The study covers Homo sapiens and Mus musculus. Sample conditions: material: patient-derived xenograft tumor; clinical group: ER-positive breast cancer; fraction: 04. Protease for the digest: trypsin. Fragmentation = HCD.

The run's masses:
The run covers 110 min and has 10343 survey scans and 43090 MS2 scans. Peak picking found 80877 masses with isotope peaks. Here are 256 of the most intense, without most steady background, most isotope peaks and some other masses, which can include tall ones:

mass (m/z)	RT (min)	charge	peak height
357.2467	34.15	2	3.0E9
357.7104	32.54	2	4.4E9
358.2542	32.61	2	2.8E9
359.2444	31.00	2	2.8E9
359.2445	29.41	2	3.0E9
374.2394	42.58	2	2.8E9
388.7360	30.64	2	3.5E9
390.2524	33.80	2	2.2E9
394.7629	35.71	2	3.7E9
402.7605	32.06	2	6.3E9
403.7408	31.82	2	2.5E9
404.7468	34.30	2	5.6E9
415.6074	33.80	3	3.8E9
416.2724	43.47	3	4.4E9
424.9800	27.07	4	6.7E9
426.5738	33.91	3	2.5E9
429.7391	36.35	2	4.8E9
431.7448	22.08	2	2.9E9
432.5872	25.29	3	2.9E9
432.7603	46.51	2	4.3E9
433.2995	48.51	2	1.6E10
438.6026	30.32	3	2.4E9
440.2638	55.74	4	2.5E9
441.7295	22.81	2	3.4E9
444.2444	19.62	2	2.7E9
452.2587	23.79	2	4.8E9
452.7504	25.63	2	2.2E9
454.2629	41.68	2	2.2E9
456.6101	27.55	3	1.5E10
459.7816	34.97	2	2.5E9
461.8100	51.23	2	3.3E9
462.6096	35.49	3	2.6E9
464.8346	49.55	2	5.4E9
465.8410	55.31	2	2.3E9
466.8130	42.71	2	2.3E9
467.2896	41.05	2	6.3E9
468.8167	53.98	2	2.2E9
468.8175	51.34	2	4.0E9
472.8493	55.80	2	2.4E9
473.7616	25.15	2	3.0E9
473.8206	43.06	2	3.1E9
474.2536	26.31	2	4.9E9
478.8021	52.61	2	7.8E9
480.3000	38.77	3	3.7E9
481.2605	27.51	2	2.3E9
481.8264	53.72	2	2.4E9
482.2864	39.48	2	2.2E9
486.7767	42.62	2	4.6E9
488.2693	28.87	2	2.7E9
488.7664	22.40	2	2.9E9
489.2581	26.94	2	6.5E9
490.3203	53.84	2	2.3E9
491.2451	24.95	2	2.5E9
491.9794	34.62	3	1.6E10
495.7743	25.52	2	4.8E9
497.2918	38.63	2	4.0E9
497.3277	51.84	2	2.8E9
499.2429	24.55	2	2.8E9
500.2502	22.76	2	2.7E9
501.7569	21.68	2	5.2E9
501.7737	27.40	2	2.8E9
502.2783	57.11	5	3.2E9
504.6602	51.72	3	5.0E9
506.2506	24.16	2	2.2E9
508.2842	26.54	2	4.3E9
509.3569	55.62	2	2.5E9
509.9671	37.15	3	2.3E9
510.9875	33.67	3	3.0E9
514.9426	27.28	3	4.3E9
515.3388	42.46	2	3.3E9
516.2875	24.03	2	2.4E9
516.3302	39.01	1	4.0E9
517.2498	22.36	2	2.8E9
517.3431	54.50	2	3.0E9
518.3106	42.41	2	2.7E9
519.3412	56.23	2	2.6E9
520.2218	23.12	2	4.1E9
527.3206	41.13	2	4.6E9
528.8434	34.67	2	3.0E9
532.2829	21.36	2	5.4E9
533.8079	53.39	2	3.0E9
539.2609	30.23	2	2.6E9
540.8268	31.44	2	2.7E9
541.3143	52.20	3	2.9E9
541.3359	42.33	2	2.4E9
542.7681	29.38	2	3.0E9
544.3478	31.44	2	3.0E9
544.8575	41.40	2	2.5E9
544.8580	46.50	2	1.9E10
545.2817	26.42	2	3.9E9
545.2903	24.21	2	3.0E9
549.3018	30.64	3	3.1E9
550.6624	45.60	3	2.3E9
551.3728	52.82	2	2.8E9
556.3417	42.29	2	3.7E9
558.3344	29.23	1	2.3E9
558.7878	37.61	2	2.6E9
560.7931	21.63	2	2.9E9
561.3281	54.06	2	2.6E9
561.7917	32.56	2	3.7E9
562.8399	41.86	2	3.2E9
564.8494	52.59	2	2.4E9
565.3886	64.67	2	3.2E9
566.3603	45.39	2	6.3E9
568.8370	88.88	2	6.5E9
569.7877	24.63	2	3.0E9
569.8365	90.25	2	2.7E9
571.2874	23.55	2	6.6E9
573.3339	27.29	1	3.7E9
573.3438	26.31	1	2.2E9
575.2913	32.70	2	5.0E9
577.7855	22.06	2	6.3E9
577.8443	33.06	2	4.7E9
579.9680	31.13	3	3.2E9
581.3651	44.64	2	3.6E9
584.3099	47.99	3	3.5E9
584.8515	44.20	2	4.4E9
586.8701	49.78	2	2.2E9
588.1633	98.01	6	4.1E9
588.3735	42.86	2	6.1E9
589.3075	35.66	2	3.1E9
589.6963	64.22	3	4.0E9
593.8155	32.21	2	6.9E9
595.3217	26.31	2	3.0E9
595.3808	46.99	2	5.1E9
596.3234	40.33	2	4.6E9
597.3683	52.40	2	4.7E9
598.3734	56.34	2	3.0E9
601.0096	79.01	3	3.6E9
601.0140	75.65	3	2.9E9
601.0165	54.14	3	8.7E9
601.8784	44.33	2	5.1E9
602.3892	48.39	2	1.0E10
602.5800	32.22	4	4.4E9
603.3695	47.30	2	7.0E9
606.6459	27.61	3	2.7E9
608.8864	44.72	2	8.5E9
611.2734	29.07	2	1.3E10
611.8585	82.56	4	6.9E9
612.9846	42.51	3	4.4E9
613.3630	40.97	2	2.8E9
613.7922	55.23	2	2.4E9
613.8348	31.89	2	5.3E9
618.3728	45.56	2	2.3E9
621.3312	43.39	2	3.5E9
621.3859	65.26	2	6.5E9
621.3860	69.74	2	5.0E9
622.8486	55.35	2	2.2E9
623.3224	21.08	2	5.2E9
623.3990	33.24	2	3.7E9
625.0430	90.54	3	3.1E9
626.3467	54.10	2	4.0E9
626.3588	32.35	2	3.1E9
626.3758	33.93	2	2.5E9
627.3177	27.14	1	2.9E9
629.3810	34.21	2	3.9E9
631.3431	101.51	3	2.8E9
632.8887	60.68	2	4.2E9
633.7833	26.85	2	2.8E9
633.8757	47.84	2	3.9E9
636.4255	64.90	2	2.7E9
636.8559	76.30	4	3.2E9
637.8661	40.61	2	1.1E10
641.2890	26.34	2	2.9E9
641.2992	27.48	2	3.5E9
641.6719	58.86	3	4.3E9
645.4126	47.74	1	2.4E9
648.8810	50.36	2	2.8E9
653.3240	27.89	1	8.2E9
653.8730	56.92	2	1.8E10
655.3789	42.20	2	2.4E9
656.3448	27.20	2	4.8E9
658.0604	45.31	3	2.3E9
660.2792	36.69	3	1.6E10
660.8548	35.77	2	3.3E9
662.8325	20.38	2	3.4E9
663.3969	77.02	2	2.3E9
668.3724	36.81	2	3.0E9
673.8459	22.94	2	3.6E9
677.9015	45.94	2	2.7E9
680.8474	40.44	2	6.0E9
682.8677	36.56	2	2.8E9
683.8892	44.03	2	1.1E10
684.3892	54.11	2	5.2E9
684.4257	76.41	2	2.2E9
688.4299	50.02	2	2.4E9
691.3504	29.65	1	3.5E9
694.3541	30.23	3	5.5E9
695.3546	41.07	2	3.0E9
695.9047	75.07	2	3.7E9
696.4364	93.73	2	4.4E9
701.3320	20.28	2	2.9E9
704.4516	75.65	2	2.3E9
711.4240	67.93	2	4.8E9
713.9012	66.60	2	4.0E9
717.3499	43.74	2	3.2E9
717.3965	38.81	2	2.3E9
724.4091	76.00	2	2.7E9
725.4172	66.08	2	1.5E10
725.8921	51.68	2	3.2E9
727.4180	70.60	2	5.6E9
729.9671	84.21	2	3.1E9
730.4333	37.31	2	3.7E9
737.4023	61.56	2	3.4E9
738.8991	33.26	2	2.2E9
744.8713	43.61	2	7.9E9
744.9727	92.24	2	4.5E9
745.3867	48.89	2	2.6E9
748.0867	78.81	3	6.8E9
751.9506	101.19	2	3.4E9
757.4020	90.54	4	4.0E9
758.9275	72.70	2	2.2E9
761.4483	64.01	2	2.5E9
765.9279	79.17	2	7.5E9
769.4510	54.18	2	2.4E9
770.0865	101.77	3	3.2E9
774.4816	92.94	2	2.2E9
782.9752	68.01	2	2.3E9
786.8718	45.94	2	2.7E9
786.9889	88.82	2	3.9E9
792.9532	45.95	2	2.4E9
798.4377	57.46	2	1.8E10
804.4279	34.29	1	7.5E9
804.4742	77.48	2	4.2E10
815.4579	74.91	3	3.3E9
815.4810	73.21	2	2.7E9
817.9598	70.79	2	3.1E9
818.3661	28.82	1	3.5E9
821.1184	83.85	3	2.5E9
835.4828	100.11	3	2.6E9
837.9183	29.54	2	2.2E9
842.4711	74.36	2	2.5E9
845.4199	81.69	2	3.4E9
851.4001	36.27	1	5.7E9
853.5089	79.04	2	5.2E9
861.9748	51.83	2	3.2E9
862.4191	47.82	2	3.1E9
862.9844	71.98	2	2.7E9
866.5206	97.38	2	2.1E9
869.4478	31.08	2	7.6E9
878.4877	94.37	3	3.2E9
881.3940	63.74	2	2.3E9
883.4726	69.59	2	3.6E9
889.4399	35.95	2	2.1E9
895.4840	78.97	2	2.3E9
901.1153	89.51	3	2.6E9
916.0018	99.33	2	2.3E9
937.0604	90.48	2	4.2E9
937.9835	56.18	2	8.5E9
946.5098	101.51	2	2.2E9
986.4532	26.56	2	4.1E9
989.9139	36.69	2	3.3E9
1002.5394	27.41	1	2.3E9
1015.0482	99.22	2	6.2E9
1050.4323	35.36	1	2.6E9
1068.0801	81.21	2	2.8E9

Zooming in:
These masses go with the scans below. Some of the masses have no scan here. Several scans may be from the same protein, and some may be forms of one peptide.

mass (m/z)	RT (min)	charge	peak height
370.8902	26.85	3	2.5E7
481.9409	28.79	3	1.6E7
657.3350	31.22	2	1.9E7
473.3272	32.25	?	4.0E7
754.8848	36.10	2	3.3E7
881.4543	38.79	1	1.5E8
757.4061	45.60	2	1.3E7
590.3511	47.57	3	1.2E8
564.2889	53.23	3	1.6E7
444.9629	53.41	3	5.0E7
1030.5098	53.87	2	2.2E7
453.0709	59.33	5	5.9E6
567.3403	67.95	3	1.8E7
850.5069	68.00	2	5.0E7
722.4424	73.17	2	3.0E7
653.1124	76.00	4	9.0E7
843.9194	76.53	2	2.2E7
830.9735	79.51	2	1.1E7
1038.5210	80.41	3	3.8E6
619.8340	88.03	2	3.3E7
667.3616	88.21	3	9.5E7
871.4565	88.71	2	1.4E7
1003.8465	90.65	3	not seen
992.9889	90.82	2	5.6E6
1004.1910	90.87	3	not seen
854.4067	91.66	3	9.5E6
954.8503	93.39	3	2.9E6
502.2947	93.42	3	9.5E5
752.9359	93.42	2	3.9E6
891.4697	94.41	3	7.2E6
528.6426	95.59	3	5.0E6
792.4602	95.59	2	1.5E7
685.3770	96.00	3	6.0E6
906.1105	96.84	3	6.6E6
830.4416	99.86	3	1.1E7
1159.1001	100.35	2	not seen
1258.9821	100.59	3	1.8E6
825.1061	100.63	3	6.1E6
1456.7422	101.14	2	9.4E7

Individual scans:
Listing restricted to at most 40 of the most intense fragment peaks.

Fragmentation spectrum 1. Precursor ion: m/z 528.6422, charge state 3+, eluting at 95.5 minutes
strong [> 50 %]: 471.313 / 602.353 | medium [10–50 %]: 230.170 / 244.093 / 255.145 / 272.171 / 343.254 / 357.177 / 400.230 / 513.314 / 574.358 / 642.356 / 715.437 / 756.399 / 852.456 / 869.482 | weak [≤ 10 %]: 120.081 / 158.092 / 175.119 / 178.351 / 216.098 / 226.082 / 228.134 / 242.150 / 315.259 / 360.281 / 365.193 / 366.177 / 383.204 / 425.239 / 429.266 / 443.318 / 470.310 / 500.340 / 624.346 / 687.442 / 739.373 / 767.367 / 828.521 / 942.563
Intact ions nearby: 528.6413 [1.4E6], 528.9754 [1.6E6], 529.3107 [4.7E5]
Matches: {"(+229.16)-LQMILNEIQPR": 0.99}
Protein: tRNA (32-2'-O)-methyltransferase regulator THADA (THADA, Q6YHU6, Homo sapiens)
Peak identities: b3+ at 602.353; b2+ at 471.313; y6+ at 756.399; b4+ at 715.437; y4+ at 513.314; y7+ at 869.482; a3+ at 574.358; y2+ at 272.171; y2-NH3+ at 255.145; b1+ at 343.254; y5+ at 642.356; whole tag at 230.170; y3+ at 400.230; y7-NH3+ at 852.456; int(LNE) at 357.177; int(NE) at 244.093; y1+ at 175.119; y6-NH3+ at 739.373; a4+ at 687.442; b5+ at 828.521; a2+ at 443.318; a1+ at 315.259; int(LN) at 228.134; y3-NH3+ at 383.204; int(NE-H2O) at 226.082; b6+ at 942.563; y5-H2O+ at 624.346; int(NE-CO) at 216.098; int(IQ) at 242.150; y1-NH3+ at 158.092

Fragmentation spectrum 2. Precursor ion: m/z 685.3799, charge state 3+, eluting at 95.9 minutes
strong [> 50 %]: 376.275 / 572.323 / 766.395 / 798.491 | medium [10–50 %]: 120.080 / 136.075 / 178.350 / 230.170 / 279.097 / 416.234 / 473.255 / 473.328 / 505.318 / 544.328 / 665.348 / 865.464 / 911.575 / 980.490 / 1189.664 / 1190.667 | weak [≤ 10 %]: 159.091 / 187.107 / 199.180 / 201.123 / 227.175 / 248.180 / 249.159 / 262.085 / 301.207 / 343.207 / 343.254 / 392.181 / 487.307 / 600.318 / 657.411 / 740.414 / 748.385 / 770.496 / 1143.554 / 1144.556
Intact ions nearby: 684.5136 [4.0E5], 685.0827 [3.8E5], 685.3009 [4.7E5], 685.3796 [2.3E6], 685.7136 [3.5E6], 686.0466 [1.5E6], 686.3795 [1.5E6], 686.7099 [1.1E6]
Matches: {"(+229.16)-ADGVLLLYDVTC(+57.02)EK(+229.16)": 0.99}
Protein: Ras and EF-hand domain-containing protein (RASEF, Q8IZ41, Homo sapiens)
Peak identities: b6+ at 798.491; b4+ at 572.323; y1+ at 376.275; y4+ at 766.395; whole tag at 230.170; y3+ at 665.348; y2+ at 505.318; immonium Y at 136.075; b7+ at 911.575; a4+ at 544.328; b3+ at 473.255; y6+ at 980.490; b2+ at 416.234; b9+ 13C at 1190.667; y5+ at 865.464; b9+ at 1189.664; int(YD) at 279.097; int(LYD) at 392.181; a6+ at 770.496; y2-H2O+ at 487.307; y7+ 13C at 1144.556; y7+ at 1143.554; int(LL) at 227.175; int(LL-CO) at 199.180; int(TC(+57.02)) at 262.085; b1+ at 301.207; int(VT) at 201.123; y4-H2O+ at 748.385

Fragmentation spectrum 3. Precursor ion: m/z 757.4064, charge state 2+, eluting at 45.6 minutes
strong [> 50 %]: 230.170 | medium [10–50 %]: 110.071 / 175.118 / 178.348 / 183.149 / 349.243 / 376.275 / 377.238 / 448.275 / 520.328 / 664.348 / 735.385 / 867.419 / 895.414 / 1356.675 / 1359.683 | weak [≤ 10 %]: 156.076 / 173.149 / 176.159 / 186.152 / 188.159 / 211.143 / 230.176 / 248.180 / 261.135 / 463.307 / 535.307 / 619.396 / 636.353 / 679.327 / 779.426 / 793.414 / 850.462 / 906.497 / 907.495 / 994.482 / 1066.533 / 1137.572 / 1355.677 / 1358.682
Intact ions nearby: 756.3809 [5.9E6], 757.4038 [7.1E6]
Matches: {"(+229.16)-FASEAC(+57.02)VGSK(+229.16)": 0.99}
Protein: Lysosomal acid glucosylceramidase (GBA1, P04062, Homo sapiens)
Peak identities: whole tag at 230.170; y3+ at 520.328; b4+ at 664.348; y1+ at 376.275; b1+ at 377.238; b6+ at 895.414; b5+ at 735.385; b2+ at 448.275; a1+ at 349.243; a6+ at 867.419; b3+ at 535.307; y4+ at 619.396; a4+ at 636.353; y6+ at 850.462; y2+ at 463.307; y9+ at 1137.572; y5+ at 779.426; b7+ at 994.482; y8+ at 1066.533

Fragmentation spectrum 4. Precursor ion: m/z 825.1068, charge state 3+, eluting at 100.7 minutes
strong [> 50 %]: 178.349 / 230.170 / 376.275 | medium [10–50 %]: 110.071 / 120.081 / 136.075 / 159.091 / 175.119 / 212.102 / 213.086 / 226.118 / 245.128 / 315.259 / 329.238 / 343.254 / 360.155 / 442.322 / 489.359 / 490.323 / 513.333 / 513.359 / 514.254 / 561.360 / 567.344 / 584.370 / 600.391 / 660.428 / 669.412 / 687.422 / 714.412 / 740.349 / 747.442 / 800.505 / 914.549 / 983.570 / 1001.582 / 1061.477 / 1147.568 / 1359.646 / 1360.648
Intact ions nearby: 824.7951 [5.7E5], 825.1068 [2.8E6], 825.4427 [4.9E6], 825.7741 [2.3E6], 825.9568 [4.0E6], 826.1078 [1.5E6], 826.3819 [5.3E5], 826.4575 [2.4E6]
Matches: {"(+229.16)-VLASSLNSLPDFFLPEAMHR": 0.99}
Protein: tRNA (32-2'-O)-methyltransferase regulator THADA (THADA, Q6YHU6, Homo sapiens)
Peak identities: whole tag at 230.170; b5+ at 687.422; y6+ at 740.349; y11+ 13C at 1360.648; b5-H2O+ at 669.412; immonium F at 120.081; int(PDF) at 360.155; b3+ at 513.359; immonium H at 110.071; y11+ at 1359.646; b4+ at 600.391; b1+ at 329.238; b6+ at 800.505; y1+ at 175.119; y9+ at 1147.568; b7+ at 914.549; b8-H2O+ at 983.570; y4+ at 514.254; b8+ at 1001.582; b2+ at 442.322

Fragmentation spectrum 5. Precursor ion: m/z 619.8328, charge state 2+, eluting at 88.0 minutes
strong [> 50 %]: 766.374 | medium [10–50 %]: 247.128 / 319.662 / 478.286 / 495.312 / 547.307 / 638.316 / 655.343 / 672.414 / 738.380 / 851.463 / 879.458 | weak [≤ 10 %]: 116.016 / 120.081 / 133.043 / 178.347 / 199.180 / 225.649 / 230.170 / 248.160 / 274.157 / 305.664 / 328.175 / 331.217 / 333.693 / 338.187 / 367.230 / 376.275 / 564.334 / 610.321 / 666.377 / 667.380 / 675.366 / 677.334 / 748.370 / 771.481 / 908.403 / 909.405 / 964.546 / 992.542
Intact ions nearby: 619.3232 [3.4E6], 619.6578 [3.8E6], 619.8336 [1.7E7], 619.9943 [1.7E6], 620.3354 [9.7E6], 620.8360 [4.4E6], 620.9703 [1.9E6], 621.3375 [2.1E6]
Matches: not identified

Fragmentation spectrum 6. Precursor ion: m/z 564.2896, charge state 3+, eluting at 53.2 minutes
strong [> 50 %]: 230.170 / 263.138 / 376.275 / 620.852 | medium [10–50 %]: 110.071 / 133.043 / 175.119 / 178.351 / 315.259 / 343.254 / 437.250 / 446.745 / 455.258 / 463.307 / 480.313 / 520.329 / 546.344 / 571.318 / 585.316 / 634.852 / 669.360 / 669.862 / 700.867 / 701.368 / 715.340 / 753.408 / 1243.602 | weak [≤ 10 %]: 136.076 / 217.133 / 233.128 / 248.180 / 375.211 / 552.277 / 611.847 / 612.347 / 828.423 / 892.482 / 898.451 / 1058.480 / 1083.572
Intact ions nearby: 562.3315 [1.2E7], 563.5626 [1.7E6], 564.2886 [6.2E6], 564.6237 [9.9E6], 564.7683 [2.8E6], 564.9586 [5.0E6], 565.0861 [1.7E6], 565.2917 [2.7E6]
Matches: {"(+229.16)-IHTGDRPYVC(+57.02)PF": 0.99}
Protein: Transcriptional repressor protein YY1 (YY1, P25490, Homo sapiens)
Peak identities: whole tag at 230.170; y2+ at 263.138; b8++ at 585.316; b1+ at 343.254; immonium C(cam) at 133.043; a1+ at 315.259; b2+ at 480.313; b6++ at 455.258; b9++ at 634.852; b5+ at 753.408; immonium H at 110.071; b6-NH3++ at 446.745; immonium Y at 136.076; b6-NH3+ at 892.482

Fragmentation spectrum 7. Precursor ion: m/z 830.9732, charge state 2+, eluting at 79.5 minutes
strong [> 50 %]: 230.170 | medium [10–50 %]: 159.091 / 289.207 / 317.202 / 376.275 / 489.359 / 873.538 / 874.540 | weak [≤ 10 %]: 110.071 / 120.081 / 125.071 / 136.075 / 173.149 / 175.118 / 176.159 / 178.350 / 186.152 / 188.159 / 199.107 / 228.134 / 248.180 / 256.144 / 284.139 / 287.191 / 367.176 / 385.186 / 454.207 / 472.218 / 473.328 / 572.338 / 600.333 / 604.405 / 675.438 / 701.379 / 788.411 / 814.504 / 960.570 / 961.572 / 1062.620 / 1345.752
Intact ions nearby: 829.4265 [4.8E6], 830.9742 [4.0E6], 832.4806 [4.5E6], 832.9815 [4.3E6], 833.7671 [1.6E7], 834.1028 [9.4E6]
Matches: {"(+229.16)-SPWTSPTWLK(+229.16)": 0.99}
Protein: Lysosomal acid glucosylceramidase (GBA1, P04062, Homo sapiens)
Peak identities: whole tag at 230.170; y1+ at 376.275; b1+ at 317.202; y2+ at 489.359; a1+ at 289.207; y5+ at 873.538; immonium W at 159.091; a3+ at 572.338; y3+ at 675.438; int(PWT) at 385.186; int(PWT-H2O) at 367.176; b4+ at 701.379; b3+ at 600.333; b5+ at 788.411; y6+ at 960.570; int(PWTS) at 472.218

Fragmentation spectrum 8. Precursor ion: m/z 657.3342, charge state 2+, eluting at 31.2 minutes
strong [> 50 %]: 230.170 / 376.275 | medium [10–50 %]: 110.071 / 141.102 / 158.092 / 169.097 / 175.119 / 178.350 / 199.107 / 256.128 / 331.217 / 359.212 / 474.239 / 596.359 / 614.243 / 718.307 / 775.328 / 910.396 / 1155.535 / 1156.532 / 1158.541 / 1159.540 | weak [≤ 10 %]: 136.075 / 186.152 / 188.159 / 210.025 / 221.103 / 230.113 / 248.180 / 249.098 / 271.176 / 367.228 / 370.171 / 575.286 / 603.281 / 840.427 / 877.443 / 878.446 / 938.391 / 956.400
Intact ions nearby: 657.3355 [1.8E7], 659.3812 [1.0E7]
Matches: {"(+229.16)-EDEDGYK(+229.16)": 0.99}
Protein: Zinc finger CCCH domain-containing protein 10 (ZC3H10, Q96K80, Homo sapiens)
Peak identities: whole tag at 230.170; y1+ at 376.275; b4+ at 718.307; y3+ at 596.359; b2+ at 474.239; a6+ at 910.396; b1+ at 359.212; a1+ at 331.217; b5+ at 775.328; immonium Y at 136.075; b3+ at 603.281; y5+ at 840.427; b6+ at 938.391; a3+ at 575.286

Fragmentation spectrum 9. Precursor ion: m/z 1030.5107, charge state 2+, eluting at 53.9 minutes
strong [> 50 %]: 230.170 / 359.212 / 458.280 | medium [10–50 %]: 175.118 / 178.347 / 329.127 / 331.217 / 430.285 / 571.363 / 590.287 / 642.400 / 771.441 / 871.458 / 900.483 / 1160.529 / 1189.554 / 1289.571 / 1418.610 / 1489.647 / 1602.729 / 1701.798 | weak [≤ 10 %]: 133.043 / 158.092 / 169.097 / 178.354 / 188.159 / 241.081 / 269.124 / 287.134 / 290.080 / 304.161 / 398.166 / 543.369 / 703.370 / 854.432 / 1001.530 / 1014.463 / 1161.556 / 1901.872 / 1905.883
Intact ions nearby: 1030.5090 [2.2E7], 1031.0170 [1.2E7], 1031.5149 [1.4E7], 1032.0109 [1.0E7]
Matches: {"(+229.16)-EVLAEEEC(+57.02)PALGTQER": 0.99}
Protein: Zinc finger protein 316 (ZNF316, A6NFI3, Homo sapiens)
Peak identities: b1+ at 359.212; b2+ at 458.280; whole tag at 230.170; b3+ at 571.363; a1+ at 331.217; b4+ at 642.400; y1+ at 175.118; b5+ at 771.441; b6+ at 900.483; y8+ at 871.458; a2+ at 430.285; y13+ at 1489.647; y14+ at 1602.729; y11+ at 1289.571; y10+ at 1160.529; b8+ at 1189.554; int(C(+57.02)PA) at 329.127; y12+ at 1418.610; y5+ at 590.287; y15+ at 1701.798; a3+ at 543.369; a8+ at 1161.556; int(PA) at 169.097; y6+ at 703.370; y8-NH3+ at 854.432; y1-NH3+ at 158.092; y2-NH3+ at 287.134; int(EC(+57.02)) at 290.080; y2+ at 304.161; immonium C(cam) at 133.043; y9-NH3+ at 1014.463

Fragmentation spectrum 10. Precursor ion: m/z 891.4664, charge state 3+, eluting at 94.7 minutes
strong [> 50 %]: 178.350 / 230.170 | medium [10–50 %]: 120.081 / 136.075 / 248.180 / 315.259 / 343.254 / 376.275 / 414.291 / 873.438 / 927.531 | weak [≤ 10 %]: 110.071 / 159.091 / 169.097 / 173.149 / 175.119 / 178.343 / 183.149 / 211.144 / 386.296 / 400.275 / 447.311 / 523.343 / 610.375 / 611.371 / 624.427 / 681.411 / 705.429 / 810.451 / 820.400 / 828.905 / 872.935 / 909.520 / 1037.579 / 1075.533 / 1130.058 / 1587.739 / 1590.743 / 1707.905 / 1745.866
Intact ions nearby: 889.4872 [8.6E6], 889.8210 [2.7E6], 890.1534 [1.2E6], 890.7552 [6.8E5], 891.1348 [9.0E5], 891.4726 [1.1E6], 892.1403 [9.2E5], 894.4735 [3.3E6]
Matches: no peptide assigned

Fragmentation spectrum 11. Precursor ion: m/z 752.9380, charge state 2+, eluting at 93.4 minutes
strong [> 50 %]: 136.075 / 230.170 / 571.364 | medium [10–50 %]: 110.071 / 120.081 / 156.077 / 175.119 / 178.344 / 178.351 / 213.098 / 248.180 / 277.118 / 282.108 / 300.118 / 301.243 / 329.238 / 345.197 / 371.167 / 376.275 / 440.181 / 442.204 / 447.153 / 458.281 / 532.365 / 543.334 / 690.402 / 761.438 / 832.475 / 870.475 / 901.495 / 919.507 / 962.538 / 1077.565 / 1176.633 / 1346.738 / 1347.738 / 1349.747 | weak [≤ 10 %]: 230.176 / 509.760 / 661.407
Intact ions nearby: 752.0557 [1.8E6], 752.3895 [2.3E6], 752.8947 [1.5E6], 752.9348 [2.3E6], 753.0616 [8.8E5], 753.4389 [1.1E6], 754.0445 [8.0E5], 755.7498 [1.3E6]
Matches: {"(+229.16)-VVDFAASLANLR": 0.99}
Protein: AN1-type zinc finger protein 1 (Zfand1, Q8BFR6, Mus musculus)
Peak identities: whole tag at 230.170; y9+ at 962.538; b3+ at 543.334; y1+ at 175.119; y11+ at 1176.633; immonium F at 120.081; b1+ at 329.238; a1+ at 301.243; b5+ at 761.438; b7+ at 919.507; b7-H2O+ at 901.495; y10+ at 1077.565; b4+ at 690.402; b6+ at 832.475

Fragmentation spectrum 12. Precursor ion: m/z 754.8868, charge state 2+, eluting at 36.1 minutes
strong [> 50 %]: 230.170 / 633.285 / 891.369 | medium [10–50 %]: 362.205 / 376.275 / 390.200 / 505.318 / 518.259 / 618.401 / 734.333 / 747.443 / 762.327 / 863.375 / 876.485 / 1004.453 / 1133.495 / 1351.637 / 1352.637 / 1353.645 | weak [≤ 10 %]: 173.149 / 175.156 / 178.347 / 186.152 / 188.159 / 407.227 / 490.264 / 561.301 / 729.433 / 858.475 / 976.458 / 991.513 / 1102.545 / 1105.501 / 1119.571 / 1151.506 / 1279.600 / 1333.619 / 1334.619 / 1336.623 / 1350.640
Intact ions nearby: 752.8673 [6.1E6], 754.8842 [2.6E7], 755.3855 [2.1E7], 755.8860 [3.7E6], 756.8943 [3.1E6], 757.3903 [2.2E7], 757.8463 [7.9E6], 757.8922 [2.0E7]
Matches: {"(+229.16)-C(+57.02)QDEELEK(+229.16)": 0.99}
Protein: Chromosome-associated kinesin KIF4A (KIF4A, O95239, Homo sapiens) (or a close relative)
Peak identities: whole tag at 230.170; b3+ at 633.285; b5+ at 891.369; y1+ at 376.275; b1+ at 390.200; b4+ at 762.327; a1+ at 362.205; a5+ at 863.375; b6+ at 1004.453; y2+ at 505.318; y5+ at 876.485; b7+ at 1133.495; y3+ at 618.401; b2+ at 518.259; y4+ at 747.443; a4+ at 734.333; y6+ at 991.513; a2+ at 490.264; a6+ at 976.458; y5-H2O+ at 858.475; y7+ at 1119.571; a7+ at 1105.501; y7-NH3+ at 1102.545; y4-H2O+ at 729.433

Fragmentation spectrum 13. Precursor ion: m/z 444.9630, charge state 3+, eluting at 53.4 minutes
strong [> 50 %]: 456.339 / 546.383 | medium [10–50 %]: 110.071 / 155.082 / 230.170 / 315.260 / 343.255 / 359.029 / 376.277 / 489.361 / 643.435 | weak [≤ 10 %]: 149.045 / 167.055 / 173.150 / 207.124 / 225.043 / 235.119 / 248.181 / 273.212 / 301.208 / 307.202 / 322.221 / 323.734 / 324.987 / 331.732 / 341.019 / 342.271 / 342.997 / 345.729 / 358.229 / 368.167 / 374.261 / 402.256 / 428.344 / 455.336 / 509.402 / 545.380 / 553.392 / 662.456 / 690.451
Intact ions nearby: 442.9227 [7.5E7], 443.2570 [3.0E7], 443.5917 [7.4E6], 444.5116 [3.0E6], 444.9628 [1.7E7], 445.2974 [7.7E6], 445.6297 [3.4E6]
Matches: {"(+229.16)-LLPHPGLK(+229.16)": 0.99}
Protein: Atlastin-2 (ATL2, Q8NHH9, Homo sapiens) (or a close relative)
Peak identities: b2+ at 456.339; y3+ at 546.383; b1+ at 343.255; y1+ at 376.277; whole tag at 230.170; y4+ at 643.435; y2+ at 489.361; immonium H at 110.071; a1+ at 315.260; int(PG) at 155.082; a2+ at 428.344; a4+ at 662.456; b3+ at 553.392; b4+ at 690.451; y4++ at 322.221; int(PH-CO) at 207.124; int(PH) at 235.119; b4++ at 345.729

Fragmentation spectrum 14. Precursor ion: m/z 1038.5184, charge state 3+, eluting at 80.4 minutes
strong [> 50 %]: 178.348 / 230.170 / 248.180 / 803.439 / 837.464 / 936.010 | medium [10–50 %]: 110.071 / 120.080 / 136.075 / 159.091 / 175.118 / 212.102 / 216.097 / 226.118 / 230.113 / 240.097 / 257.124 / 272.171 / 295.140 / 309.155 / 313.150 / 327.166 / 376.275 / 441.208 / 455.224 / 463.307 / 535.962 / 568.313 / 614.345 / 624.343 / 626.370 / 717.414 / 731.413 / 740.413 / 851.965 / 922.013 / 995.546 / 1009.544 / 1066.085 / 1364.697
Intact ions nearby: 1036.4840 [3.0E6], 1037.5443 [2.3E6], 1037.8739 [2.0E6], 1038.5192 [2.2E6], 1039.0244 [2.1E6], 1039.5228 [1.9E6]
Matches: no confident match

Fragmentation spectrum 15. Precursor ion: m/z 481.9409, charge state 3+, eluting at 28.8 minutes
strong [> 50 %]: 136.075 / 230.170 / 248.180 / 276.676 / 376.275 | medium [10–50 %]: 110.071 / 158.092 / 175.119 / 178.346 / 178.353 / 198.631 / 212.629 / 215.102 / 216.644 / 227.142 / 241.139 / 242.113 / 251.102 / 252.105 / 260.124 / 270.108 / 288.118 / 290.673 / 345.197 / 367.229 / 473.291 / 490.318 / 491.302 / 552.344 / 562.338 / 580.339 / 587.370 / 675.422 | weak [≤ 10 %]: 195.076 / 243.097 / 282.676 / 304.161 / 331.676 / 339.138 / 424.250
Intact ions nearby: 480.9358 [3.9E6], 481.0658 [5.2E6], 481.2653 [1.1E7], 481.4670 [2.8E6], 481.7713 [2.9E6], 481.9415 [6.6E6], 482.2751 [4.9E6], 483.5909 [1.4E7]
Matches: {"(+229.16)-H(+57.02)GVYNPNK(+229.16)": 0.50}
Protein: Malate dehydrogenase, mitochondrial (MDH2, P40926, Homo sapiens), if the peptide is right
Peak identities: whole tag at 230.170; y1+ at 376.275; immonium Y at 136.075; immonium H at 110.071; b1++ at 212.629; y3+ at 587.370; y2+ at 490.318; b3+ at 580.339; b2++ at 241.139; a3+ at 552.344; b3++ at 290.673; y2-NH3+ at 473.291; b1+ at 424.250

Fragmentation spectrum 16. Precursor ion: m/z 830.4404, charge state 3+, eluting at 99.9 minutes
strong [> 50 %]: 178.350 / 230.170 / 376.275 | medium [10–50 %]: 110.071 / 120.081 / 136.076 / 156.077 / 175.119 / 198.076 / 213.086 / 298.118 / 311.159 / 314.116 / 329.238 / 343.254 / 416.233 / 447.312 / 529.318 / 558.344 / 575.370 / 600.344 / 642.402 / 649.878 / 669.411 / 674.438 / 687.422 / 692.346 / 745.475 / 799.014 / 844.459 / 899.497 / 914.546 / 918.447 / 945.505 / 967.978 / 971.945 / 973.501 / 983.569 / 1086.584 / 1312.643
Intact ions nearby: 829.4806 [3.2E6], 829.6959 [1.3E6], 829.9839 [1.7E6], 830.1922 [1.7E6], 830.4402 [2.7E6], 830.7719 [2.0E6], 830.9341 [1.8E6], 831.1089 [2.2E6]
Compared with scan 4, the neutral mass is about 16.00 Da heavier. Shared peaks include that scan's b1+, b5+, b7+ and y1+.
Matches: {"(+229.16)-VLASSLNSLPDFFLPEAM(+15.99)HR": 0.60}
Protein: tRNA (32-2'-O)-methyltransferase regulator THADA (THADA, Q6YHU6, Homo sapiens), if the peptide is right
Peak identities: whole tag at 230.170; immonium F at 120.081; b5+ at 687.422; immonium H at 110.071; y6-CH4SO+ at 692.346; b5-H2O+ at 669.411; b7+ at 914.546; y1+ at 175.119; b8-H2O+ at 983.569; b1+ at 329.238

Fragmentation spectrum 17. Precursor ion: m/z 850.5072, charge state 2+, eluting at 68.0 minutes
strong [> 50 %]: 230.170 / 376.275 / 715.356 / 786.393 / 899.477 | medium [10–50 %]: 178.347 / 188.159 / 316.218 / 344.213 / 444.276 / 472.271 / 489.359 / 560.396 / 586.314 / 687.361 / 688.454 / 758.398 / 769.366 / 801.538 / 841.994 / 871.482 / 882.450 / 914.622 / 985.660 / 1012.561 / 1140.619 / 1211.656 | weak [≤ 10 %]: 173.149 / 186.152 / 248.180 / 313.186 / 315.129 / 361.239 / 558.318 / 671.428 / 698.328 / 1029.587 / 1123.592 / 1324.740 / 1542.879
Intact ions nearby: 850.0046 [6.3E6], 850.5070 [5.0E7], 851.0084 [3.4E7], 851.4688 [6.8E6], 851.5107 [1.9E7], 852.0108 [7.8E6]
Matches: {"(+229.16)-NQNEALLQAIK(+229.16)": 0.99}
Protein: Tetratricopeptide repeat protein 4 (TTC4, O95801, Homo sapiens)
Peak identities: whole tag at 230.170; b5+ at 786.393; b6+ at 899.477; y1+ at 376.275; b4+ at 715.356; b7+ at 1012.561; b1+ at 344.213; y3+ at 560.396; b8+ at 1140.619; a4+ at 687.361; b3+ at 586.314; y2+ at 489.359; b2+ at 472.271; y5+ at 801.538; y4+ at 688.454; a6+ at 871.482; a5+ at 758.398; b9+ at 1211.656; a2+ at 444.276; a1+ at 316.218; b5-NH3+ at 769.366; parent-NH3++ at 841.994; y6+ at 914.622; b6-NH3+ at 882.450; y7+ at 985.660; y4-NH3+ at 671.428; a3+ at 558.318; b4-NH3+ at 698.328; b8-NH3+ at 1123.592; b10+ at 1324.740; int(LQA) at 313.186; int(NEA) at 315.129

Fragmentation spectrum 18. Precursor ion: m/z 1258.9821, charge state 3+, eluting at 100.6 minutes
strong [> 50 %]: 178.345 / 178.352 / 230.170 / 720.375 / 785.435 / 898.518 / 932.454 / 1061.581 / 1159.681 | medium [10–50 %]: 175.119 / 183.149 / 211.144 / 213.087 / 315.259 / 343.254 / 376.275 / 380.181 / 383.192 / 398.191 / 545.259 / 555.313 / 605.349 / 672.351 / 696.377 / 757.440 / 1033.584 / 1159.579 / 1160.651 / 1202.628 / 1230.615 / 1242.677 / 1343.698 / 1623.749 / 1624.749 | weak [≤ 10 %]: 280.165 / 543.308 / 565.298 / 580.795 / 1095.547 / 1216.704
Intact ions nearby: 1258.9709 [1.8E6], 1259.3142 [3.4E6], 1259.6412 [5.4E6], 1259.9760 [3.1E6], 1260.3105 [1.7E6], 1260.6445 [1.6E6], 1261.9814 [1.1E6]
Matches: {"(+229.16)-LFDDPDLGGAIPLGDSLLLPAAC(+57.02)ESGGPTPSLSHR": 0.90}
Protein: HCLS1-binding protein 3 (HS1BP3, Q53T59, Homo sapiens)
Peak identities: b4+ at 720.375; whole tag at 230.170; b6+ at 932.454; b10+ at 1230.615; y16+ 13C at 1624.749; b3+ at 605.349; y1+ at 175.119; int(PDLG) at 383.192; y16+ at 1623.749; b11+ at 1343.698; b1+ at 343.254; y6+ at 696.377; b9+ at 1159.579; a1+ at 315.259; a10+ at 1202.628; y11+ at 1095.547

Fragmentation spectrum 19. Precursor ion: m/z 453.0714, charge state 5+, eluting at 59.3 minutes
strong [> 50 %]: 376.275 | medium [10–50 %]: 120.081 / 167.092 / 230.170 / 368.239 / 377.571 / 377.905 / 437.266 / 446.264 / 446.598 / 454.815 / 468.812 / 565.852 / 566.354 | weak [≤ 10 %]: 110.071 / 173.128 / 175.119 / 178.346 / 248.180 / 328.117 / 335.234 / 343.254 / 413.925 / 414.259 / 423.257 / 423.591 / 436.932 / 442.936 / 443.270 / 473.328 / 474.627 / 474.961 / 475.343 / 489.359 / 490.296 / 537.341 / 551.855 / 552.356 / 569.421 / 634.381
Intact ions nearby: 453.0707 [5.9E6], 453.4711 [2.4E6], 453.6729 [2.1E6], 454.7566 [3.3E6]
Matches: {"(+229.16)-LGLRPGIH(+57.02)HSLFGDVK(+229.16)": 0.25, "(+229.16)-LGLRPGIHH(+57.02)SLFGDVK(+229.16)": 0.15}
Localization is not certain.
Protein: Melanoma-associated antigen D2 (MAGED2, Q9UNF1, Homo sapiens), if the peptide is right
Peak identities for the first candidate: y1+ at 376.275; b8+++ 13C at 377.905; b8+++ at 377.571; whole tag at 230.170; immonium F at 120.081; b7++ at 468.812; b8++ 13C at 566.354; b8++ at 565.852; y2+ at 475.343; immonium H at 110.071; b4++ at 335.234; b9+++ at 423.257; b9++ at 634.381; b1+ at 343.254

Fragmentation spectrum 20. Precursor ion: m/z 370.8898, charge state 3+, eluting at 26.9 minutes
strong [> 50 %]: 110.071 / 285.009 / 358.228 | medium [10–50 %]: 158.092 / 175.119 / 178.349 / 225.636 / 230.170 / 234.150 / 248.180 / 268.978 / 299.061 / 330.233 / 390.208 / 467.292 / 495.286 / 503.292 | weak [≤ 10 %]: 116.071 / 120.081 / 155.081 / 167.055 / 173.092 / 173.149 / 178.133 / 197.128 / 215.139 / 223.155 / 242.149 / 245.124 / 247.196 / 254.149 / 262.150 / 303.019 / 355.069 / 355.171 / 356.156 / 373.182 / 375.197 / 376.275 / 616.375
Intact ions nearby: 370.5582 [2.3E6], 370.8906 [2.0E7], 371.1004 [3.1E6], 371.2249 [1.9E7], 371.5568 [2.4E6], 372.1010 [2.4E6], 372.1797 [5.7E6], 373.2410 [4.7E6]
Matches: {"(+229.16)-QHLLQSR": 0.99}
Protein: tRNA (32-2'-O)-methyltransferase regulator THADA (THADA, Q6YHU6, Homo sapiens)
Peak identities: immonium H at 110.071; b1+ at 358.228; whole tag at 230.170; y1+ at 175.119; b2+ at 495.286; a1+ at 330.233; y4+ at 503.292; a2+ at 467.292; y1-NH3+ at 158.092; y3+ at 390.208; y2-NH3+ at 245.124; int(LQ) at 242.149; y3-NH3+ at 373.182; y2+ at 262.150; y5+ at 616.375

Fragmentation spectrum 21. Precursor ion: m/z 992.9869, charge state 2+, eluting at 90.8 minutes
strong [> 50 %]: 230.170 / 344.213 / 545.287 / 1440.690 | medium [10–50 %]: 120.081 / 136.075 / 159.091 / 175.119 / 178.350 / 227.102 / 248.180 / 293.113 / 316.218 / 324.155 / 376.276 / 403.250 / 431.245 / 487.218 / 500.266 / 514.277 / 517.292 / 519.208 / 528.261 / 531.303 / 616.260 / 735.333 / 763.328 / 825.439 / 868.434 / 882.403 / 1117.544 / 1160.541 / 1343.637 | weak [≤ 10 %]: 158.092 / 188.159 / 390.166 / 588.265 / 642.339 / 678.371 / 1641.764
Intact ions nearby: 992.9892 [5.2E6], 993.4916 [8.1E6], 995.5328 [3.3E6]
Matches: {"(+229.16)-NSNPPEYEFFWGLR": 0.99}
Protein: Melanoma-associated antigen D2 (MAGED2, Q9UNF1, Homo sapiens)
Peak identities: whole tag at 230.170; b3+ at 545.287; y11+ at 1440.690; b1+ at 344.213; y1+ at 175.119; b2+ at 431.245; a3+ at 517.292; a2+ at 403.250; immonium F at 120.081; y8+ at 1117.544; int(PPEYE) at 616.260; y6+ at 825.439; y10+ at 1343.637; immonium W at 159.091; int(PPE) at 324.155; a1+ at 316.218; b6+ at 868.434; int(PE) at 227.102; immonium Y at 136.075; int(PPEY) at 487.218; int(PPEYEF) at 763.328; int(EY) at 293.113; b8+ at 1160.541; int(PEYE) at 519.208; y4+ at 531.303; b3-NH3+ at 528.261; y4-NH3+ at 514.277; int(PEY) at 390.166; b4+ at 642.339; y13+ at 1641.764; y1-NH3+ at 158.092; y5+ at 678.371

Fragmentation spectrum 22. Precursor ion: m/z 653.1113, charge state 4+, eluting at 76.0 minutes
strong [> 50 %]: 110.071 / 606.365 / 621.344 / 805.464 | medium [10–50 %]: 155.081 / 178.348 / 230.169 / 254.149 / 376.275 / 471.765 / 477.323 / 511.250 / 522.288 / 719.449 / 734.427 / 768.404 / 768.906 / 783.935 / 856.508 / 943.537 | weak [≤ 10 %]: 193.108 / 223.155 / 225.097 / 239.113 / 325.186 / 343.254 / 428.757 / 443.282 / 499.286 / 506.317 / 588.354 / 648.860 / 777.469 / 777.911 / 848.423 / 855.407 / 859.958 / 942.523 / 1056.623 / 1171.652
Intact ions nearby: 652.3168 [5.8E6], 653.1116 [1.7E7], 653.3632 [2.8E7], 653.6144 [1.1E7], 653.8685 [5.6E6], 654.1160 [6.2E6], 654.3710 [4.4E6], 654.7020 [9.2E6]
Matches: {"(+229.16)-LYDIAHTPGVAADLSHIETK(+229.16)": 0.99}
Protein: Malate dehydrogenase, mitochondrial (MDH2, P40926, Homo sapiens)
Peak identities: b5+ at 805.464; immonium H at 110.071; b3+ at 621.344; y3+ at 606.365; b4+ at 734.427; y4+ at 719.449; y2+ at 477.323; y6+ at 943.537; whole tag at 230.169; y5+ at 856.508; int(PGV) at 254.149; y1+ at 376.275; int(PG) at 155.081; b13-H2O++ 13C at 768.906; b13-H2O++ at 768.404; int(PGVAAD) at 511.250; b7++ at 522.288; y13++ at 783.935; b6++ at 471.765; y5++ at 428.757; y3-H2O+ at 588.354; b6+ at 942.523; a5+ at 777.469; b1+ at 343.254; int(SH) at 225.097; int(HT) at 239.113; int(PGVA) at 325.186; y7+ at 1056.623; y8+ at 1171.652; b10++ at 648.860; b2+ at 506.317

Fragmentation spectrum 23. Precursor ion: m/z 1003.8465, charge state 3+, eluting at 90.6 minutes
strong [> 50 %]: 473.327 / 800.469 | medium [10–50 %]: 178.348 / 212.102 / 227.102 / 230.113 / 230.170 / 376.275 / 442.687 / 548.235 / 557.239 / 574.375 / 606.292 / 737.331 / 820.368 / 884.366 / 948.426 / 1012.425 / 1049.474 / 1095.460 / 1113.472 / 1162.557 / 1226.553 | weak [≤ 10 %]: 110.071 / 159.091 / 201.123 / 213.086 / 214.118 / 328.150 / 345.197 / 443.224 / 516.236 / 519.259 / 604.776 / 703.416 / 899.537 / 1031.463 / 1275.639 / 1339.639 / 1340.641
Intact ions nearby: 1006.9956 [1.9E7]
Matches: {"(+229.16)-DSSSMM(+15.99)QTLLTVTQNVEVPETPK(+229.16)": 0.90}
Protein: Melanoma-associated antigen D2 (MAGED2, Q9UNF1, Homo sapiens)
Peak identities: y2+ at 473.327; y5+ at 800.469; whole tag at 230.170; b5+ at 737.331; y1+ at 376.275; b6+ at 884.366; y3+ at 574.375; b4+ at 606.292; b8+ at 1113.472; b8-CH4SO+ at 1049.474; b9+ at 1226.553; b9-CH4SO+ at 1162.557; b6-CH4SO+ at 820.368; b7-CH4SO+ at 948.426; int(QT) at 230.113; int(QT-H2O) at 212.102; b8-H2O+ at 1095.460; int(PE) at 227.102; b7+ at 1012.425; b10-CH4SO+ at 1275.639; y6+ at 899.537; b1+ at 345.197; int(TV) at 201.123; b3+ at 519.259; y4+ at 703.416; int(NV) at 214.118; int(VTQN) at 443.224; int(PET) at 328.150; b10+ 13C at 1340.641; b10+ at 1339.639

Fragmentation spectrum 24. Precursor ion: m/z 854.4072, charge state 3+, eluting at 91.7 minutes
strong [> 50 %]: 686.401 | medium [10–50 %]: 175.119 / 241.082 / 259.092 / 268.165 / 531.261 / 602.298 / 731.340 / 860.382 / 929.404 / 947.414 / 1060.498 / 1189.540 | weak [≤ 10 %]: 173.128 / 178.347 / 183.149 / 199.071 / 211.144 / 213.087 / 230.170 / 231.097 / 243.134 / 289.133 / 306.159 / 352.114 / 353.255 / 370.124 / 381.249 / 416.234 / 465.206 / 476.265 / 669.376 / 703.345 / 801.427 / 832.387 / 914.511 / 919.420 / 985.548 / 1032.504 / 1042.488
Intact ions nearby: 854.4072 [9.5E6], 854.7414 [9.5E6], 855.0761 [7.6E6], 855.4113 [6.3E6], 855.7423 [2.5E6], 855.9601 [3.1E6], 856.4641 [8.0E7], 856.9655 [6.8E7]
Matches: {"(+229.16)-GEDAEESLEEEEALDPLGIMR": 0.99}
Protein: HCLS1-binding protein 3 (HS1BP3, Q53T59, Homo sapiens)
Peak identities: y6+ at 686.401; b7+ at 947.414; b5+ at 731.340; b7-H2O+ at 929.404; b3+ at 531.261; b6+ at 860.382; b4+ at 602.298; int(EE-H2O) at 241.082; int(EE) at 259.092; y1+ at 175.119; int(PLG) at 268.165; b8+ at 1060.498; b9+ at 1189.540; y7+ at 801.427; whole tag at 230.170; y2+ at 306.159; a5+ at 703.345; y4+ at 476.265; y2-NH3+ at 289.133; y9+ at 985.548; int(PL-CO) at 183.149; y8+ at 914.511; a6+ at 832.387; a7+ at 919.420; y6-NH3+ at 669.376; b8-H2O+ at 1042.488; int(PLGI) at 381.249; int(DP) at 213.087; int(LE) at 243.134; int(EE-CO) at 231.097; int(PL) at 211.144; a8+ at 1032.504; b2+ at 416.234

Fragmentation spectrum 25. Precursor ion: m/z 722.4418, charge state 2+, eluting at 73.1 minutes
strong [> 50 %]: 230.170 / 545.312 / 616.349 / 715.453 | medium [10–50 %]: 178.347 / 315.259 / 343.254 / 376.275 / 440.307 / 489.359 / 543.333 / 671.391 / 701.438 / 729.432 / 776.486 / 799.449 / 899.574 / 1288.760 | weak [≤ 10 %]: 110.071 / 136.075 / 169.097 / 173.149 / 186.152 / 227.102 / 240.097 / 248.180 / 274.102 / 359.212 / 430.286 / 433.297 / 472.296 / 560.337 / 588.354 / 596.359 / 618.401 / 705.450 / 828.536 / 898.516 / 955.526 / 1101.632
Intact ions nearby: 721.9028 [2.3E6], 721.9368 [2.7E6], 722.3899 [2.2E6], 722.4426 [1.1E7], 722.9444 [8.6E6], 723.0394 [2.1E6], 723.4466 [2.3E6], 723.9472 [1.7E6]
Matches: {"(+229.16)-ISDAIPELK(+229.16)": 0.99}
Protein: Malate dehydrogenase, mitochondrial (MDH2, P40926, Homo sapiens)
Peak identities: y4+ at 715.453; whole tag at 230.170; b3+ at 545.312; b4+ at 616.349; b5+ at 729.432; y1+ at 376.275; y2+ at 489.359; b1+ at 343.254; a1+ at 315.259; a5+ at 701.438; y6+ at 899.574; y8+ at 1101.632; b7+ at 955.526; b2+ at 430.286; int(PE) at 227.102; y5+ at 828.536; a4+ at 588.354; int(SDA) at 274.102; y3+ at 618.401

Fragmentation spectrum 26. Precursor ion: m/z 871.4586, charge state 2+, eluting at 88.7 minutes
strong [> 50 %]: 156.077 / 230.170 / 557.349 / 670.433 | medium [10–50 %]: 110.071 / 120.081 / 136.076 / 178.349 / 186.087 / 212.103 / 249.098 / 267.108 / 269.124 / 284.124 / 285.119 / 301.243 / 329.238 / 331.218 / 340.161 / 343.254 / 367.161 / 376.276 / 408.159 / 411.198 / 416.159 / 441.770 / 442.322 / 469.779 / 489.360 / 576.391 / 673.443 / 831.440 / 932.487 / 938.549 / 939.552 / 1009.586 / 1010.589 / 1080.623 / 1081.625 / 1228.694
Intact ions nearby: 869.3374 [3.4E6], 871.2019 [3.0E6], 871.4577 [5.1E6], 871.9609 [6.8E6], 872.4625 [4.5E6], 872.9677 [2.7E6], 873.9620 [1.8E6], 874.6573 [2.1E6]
Matches: {"(+229.16)-VIDLPGGGAAFVMEH": 0.99}
Protein: Fructosamine-3-kinase (FN3K, Q9H479, Homo sapiens)
Peak identities: whole tag at 230.170; b3+ at 557.349; y1+ at 156.077; b4+ at 670.433; immonium F at 120.081; immonium H at 110.071; b1+ at 329.238; y2-H2O+ at 267.108; b10+ 13C at 1081.625; int(PGGG) at 269.124; a1+ at 301.243; b9+ 13C at 1010.589; b10+ at 1080.623; b9+ at 1009.586; b8+ at 938.549; b2+ at 442.322; int(PGGGA) at 340.161; int(GGA) at 186.087; int(PGG) at 212.103; y3+ at 416.159; int(PGGGAA) at 411.198; y2+ at 285.119

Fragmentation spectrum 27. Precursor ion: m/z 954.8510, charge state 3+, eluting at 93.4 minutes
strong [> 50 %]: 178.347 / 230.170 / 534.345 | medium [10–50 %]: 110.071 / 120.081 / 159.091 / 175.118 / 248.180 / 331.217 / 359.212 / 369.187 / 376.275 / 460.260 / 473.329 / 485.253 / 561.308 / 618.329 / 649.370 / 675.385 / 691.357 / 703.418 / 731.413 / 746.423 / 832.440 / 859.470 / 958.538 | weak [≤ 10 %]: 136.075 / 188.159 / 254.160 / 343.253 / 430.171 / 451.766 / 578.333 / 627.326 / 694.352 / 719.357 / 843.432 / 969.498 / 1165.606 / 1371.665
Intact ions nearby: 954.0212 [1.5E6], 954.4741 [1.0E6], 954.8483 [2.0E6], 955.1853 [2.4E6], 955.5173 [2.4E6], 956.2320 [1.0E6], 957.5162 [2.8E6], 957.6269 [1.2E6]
Matches: {"(+229.16)-ETTGIQVWNEVFVIDRPN(+0.98)GTK(+229.16)": 0.99}
Protein: Atlastin-2 (ATL2, Q8NHH9, Homo sapiens)
Peak identities: whole tag at 230.170; y3+ at 534.345; b6+ at 859.470; y1+ at 376.275; b4+ at 618.329; b5+ at 731.413; b7+ at 958.538; b1+ at 359.212; immonium W at 159.091; immonium F at 120.081; a1+ at 331.217; int(DRP) at 369.187; y5+ at 746.423; b2+ at 460.260; a5+ at 703.418; y4+ at 649.370; b3+ at 561.308; y6++ at 451.766; int(RP) at 254.160; int(WNE) at 430.171

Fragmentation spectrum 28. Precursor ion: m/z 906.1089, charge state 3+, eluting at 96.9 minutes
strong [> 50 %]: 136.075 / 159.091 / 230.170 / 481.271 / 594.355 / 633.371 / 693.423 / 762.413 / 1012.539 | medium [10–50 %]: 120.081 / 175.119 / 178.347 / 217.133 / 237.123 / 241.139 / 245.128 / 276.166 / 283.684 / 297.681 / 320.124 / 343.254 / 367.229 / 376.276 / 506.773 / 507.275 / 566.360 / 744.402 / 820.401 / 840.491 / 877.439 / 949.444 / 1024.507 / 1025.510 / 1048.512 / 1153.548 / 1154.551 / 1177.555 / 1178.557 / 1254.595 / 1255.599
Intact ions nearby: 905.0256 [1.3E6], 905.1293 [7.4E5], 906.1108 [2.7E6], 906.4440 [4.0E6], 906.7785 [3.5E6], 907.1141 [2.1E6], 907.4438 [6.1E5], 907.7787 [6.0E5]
Matches: {"(+229.16)-HNIVFGDYTWTEFDEPFLTR": 0.99}
Protein: Pachytene checkpoint protein 2 homolog (TRIP13, Q15645, Homo sapiens)
Peak identities: b3+ at 594.355; b2+ at 481.271; immonium W at 159.091; y5+ at 633.371; b4+ at 693.423; immonium Y at 136.075; whole tag at 230.170; y6+ at 762.413; b7+ at 1012.539; immonium F at 120.081; b1+ at 367.229; y1+ at 175.119; b3++ at 297.681; a3+ at 566.360; int(PF) at 245.128; y10+ 13C at 1255.599; y8+ 13C at 1025.510; int(FGD) at 320.124; int(PF-CO) at 217.133; y8+ at 1024.507; b2++ at 241.139; y9+ 13C at 1154.551; b5+ at 840.491; y7+ at 877.439; y10+ at 1254.595; y2+ at 276.166; b7++ 13C at 507.275; b7++ at 506.773; y9+ at 1153.548; y6-H2O+ at 744.402

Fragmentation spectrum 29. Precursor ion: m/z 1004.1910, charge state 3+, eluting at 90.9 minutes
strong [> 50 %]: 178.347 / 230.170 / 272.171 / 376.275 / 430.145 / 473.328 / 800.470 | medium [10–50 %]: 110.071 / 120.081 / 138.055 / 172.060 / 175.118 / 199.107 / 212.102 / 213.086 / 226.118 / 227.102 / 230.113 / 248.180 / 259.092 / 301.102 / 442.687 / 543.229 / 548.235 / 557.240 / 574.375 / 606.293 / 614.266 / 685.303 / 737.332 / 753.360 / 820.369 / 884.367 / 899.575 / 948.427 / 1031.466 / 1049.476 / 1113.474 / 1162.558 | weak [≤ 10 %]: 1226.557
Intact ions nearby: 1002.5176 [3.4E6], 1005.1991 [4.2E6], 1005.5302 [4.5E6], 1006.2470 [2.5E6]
Matches: {"(+229.16)-DSSSMM(+15.99)QTLLTVTQNVEVPETPK(+229.16) selected as M+1": 0.85}
Protein: Melanoma-associated antigen D2 (MAGED2, Q9UNF1, Homo sapiens)
Peak identities: whole tag at 230.170; y2+ at 473.328; y5+ at 800.470; y1+ at 376.275; b5+ at 737.332; y3+ at 574.375; b6+ at 884.367; b4+ at 606.293; b8+ at 1113.474; b6-CH4SO+ at 820.369; b8-CH4SO+ at 1049.476; b7-CH4SO+ at 948.427; b9-CH4SO+ at 1162.558; b9+ at 1226.557

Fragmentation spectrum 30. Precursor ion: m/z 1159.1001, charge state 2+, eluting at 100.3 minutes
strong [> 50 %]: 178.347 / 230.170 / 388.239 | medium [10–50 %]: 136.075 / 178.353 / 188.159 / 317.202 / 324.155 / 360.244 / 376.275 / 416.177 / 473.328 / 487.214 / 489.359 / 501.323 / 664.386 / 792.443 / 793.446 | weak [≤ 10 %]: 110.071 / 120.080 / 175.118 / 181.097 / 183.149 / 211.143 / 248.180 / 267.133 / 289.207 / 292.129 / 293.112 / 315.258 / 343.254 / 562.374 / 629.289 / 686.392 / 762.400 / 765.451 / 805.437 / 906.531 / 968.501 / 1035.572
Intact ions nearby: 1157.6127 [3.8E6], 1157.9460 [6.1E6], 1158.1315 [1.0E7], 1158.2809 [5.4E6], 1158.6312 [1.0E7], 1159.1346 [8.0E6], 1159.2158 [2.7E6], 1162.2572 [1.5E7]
Matches: {"(+42.01)-GSSAAAAAAAAAAADSAQWLSVK(+229.16)": 0.60}
Protein: Isoform 5 of Probable E3 ubiquitin-protein ligase HECTD4 (HECTD4, Q9Y4D8-5, Homo sapiens), if the peptide is right
Peak identities: whole tag at 230.170; y1+ at 376.275; b5+ at 416.177; b6+ at 487.214; y3+ at 562.374; b8+ at 629.289

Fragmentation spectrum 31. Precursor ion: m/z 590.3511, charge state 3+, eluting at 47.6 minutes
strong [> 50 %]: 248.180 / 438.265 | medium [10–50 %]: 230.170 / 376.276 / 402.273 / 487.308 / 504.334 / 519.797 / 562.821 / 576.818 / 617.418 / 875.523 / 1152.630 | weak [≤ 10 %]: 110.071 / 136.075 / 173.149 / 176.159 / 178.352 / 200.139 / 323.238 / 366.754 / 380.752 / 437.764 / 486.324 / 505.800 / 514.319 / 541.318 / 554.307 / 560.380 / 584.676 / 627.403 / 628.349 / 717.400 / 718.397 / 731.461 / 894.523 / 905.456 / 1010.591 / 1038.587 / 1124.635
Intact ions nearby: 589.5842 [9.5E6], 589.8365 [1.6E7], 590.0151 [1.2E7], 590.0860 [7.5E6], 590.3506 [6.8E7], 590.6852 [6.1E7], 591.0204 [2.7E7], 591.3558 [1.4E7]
Matches: unassigned

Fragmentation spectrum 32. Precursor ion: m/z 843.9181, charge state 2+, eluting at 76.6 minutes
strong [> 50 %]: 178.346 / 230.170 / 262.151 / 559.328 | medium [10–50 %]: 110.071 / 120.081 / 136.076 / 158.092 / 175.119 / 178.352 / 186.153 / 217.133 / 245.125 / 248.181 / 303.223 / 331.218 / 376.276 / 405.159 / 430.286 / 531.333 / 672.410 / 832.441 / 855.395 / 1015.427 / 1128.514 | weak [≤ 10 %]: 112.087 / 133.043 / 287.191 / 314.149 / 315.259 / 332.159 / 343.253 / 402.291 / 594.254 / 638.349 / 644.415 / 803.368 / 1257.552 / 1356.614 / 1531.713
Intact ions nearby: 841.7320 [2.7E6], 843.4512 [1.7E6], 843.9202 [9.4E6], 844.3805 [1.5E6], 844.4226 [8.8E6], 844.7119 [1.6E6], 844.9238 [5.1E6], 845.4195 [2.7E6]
Matches: {"(+229.16)-TVEIC(+57.02)PFSFDSR": 0.99}
Protein: Targeting protein for Xklp2 (TPX2, Q9ULW0, Homo sapiens)
Peak identities: whole tag at 230.170; y2+ at 262.151; b3+ at 559.328; b1+ at 331.218; y1+ at 175.119; b5+ at 832.441; b4+ at 672.410; immonium F at 120.081; b2+ at 430.286; a1+ at 303.223; a3+ at 531.333; y1-NH3+ at 158.092; y9+ at 1128.514; int(C(+57.02)PF) at 405.159; y7+ at 855.395; y2-NH3+ at 245.125; y8+ at 1015.427; int(PFS-H2O) at 314.149; a2+ at 402.291; immonium C(cam) at 133.043; y10+ at 1257.552; y5-NH3+ at 594.254; int(PFS) at 332.159; y11+ at 1356.614; immonium R-NH3 at 112.087; a4+ at 644.415

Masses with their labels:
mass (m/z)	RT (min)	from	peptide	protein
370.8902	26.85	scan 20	(+229.16)-QHLLQSR	THADA
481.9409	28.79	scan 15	(+229.16)-H(+57.02)GVYNPNK(+229.16) (uncertain)	MDH2, if the peptide is right
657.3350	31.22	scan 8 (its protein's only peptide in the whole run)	(+229.16)-EDEDGYK(+229.16)	ZC3H10 (rests on one peptide)
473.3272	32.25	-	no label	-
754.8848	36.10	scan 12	(+229.16)-C(+57.02)QDEELEK(+229.16)	KIF4A (or a close relative)
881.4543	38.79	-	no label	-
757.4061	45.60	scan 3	(+229.16)-FASEAC(+57.02)VGSK(+229.16)	GBA1
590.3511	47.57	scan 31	no label	-
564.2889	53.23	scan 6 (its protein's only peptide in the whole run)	(+229.16)-IHTGDRPYVC(+57.02)PF	YY1 (rests on one peptide)
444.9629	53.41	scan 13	(+229.16)-LLPHPGLK(+229.16)	ATL2 (or a close relative)
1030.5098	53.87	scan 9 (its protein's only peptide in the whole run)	(+229.16)-EVLAEEEC(+57.02)PALGTQER	ZNF316 (rests on one peptide)
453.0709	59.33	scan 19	(+229.16)-LGLRPGIH(+57.02)HSLFGDVK(+229.16) (only a guess)	MAGED2, if the peptide is right
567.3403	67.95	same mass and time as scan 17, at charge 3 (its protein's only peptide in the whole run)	(+229.16)-NQNEALLQAIK(+229.16)	TTC4 (rests on one peptide)
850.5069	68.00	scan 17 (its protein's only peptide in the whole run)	(+229.16)-NQNEALLQAIK(+229.16)	TTC4 (rests on one peptide)
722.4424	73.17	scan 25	(+229.16)-ISDAIPELK(+229.16)	MDH2
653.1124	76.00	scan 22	(+229.16)-LYDIAHTPGVAADLSHIETK(+229.16)	MDH2
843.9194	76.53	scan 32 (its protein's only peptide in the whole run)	(+229.16)-TVEIC(+57.02)PFSFDSR	TPX2 (rests on one peptide)
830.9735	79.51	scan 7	(+229.16)-SPWTSPTWLK(+229.16)	GBA1
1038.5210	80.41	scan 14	no label	-
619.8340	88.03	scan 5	no label	-
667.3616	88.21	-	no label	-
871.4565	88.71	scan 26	(+229.16)-VIDLPGGGAAFVMEH	FN3K
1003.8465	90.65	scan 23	(+229.16)-DSSSMM(+15.99)QTLLTVTQNVEVPETPK(+229.16)	MAGED2
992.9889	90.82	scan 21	(+229.16)-NSNPPEYEFFWGLR	MAGED2
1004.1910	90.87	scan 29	(+229.16)-DSSSMM(+15.99)QTLLTVTQNVEVPETPK(+229.16) selected as M+1	MAGED2
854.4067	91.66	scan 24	(+229.16)-GEDAEESLEEEEALDPLGIMR	HS1BP3
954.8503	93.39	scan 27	(+229.16)-ETTGIQVWNEVFVIDRPN(+0.98)GTK(+229.16)	ATL2
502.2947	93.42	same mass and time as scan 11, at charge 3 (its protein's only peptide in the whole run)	(+229.16)-VVDFAASLANLR	Zfand1 (rests on one peptide)
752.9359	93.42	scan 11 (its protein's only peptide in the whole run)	(+229.16)-VVDFAASLANLR	Zfand1 (rests on one peptide)
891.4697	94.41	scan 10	no label	-
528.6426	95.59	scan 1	(+229.16)-LQMILNEIQPR	THADA
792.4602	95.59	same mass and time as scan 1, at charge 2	(+229.16)-LQMILNEIQPR	THADA
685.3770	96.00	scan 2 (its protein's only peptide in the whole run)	(+229.16)-ADGVLLLYDVTC(+57.02)EK(+229.16)	RASEF (rests on one peptide)
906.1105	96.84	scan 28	(+229.16)-HNIVFGDYTWTEFDEPFLTR	TRIP13
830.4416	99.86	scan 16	(+229.16)-VLASSLNSLPDFFLPEAM(+15.99)HR (uncertain)	THADA, if the peptide is right
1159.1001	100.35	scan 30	(+42.01)-GSSAAAAAAAAAAADSAQWLSVK(+229.16) (uncertain)	HECTD4, if the peptide is right
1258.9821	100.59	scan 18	(+229.16)-LFDDPDLGGAIPLGDSLLLPAAC(+57.02)ESGGPTPSLSHR	HS1BP3
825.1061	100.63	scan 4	(+229.16)-VLASSLNSLPDFFLPEAMHR	THADA
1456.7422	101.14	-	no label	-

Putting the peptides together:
- Scans 1, 4 and 20: 3 peptides of tRNA (32-2'-O)-methyltransferase regulator THADA (THADA, Q6YHU6, Homo sapiens). These scans cover residues 98-117, 988-998 and 1098-1104 of its 1953 residues. Scan 16 may belong here too.
- Scans 3 and 7: 2 peptides of Lysosomal acid glucosylceramidase (GBA1, P04062, Homo sapiens). These scans cover residues 216-225 and 376-385 of its 536 residues.
- Scans 13 and 27: 2 peptides of Atlastin-2 (ATL2, Q8NHH9, Homo sapiens). These scans cover residues 146-166 and 295-302 of its 583 residues. 1 of the peptides could also come from a close relative.
- Scans 18 and 24: 2 peptides of HCLS1-binding protein 3 (HS1BP3, Q53T59, Homo sapiens). These scans cover residues 188-208 and 265-299 of its 392 residues.
- Scans 21, 23 and 29: 2 peptides of Melanoma-associated antigen D2 (MAGED2, Q9UNF1, Homo sapiens). These scans cover residues 22-44 and 433-446 of its 606 residues. Scan 19 may belong here too.
- Scans 22 and 25: 2 peptides of Malate dehydrogenase, mitochondrial (MDH2, P40926, Homo sapiens). These scans cover residues 55-74 and 316-324 of its 338 residues. Scan 15 may belong here too.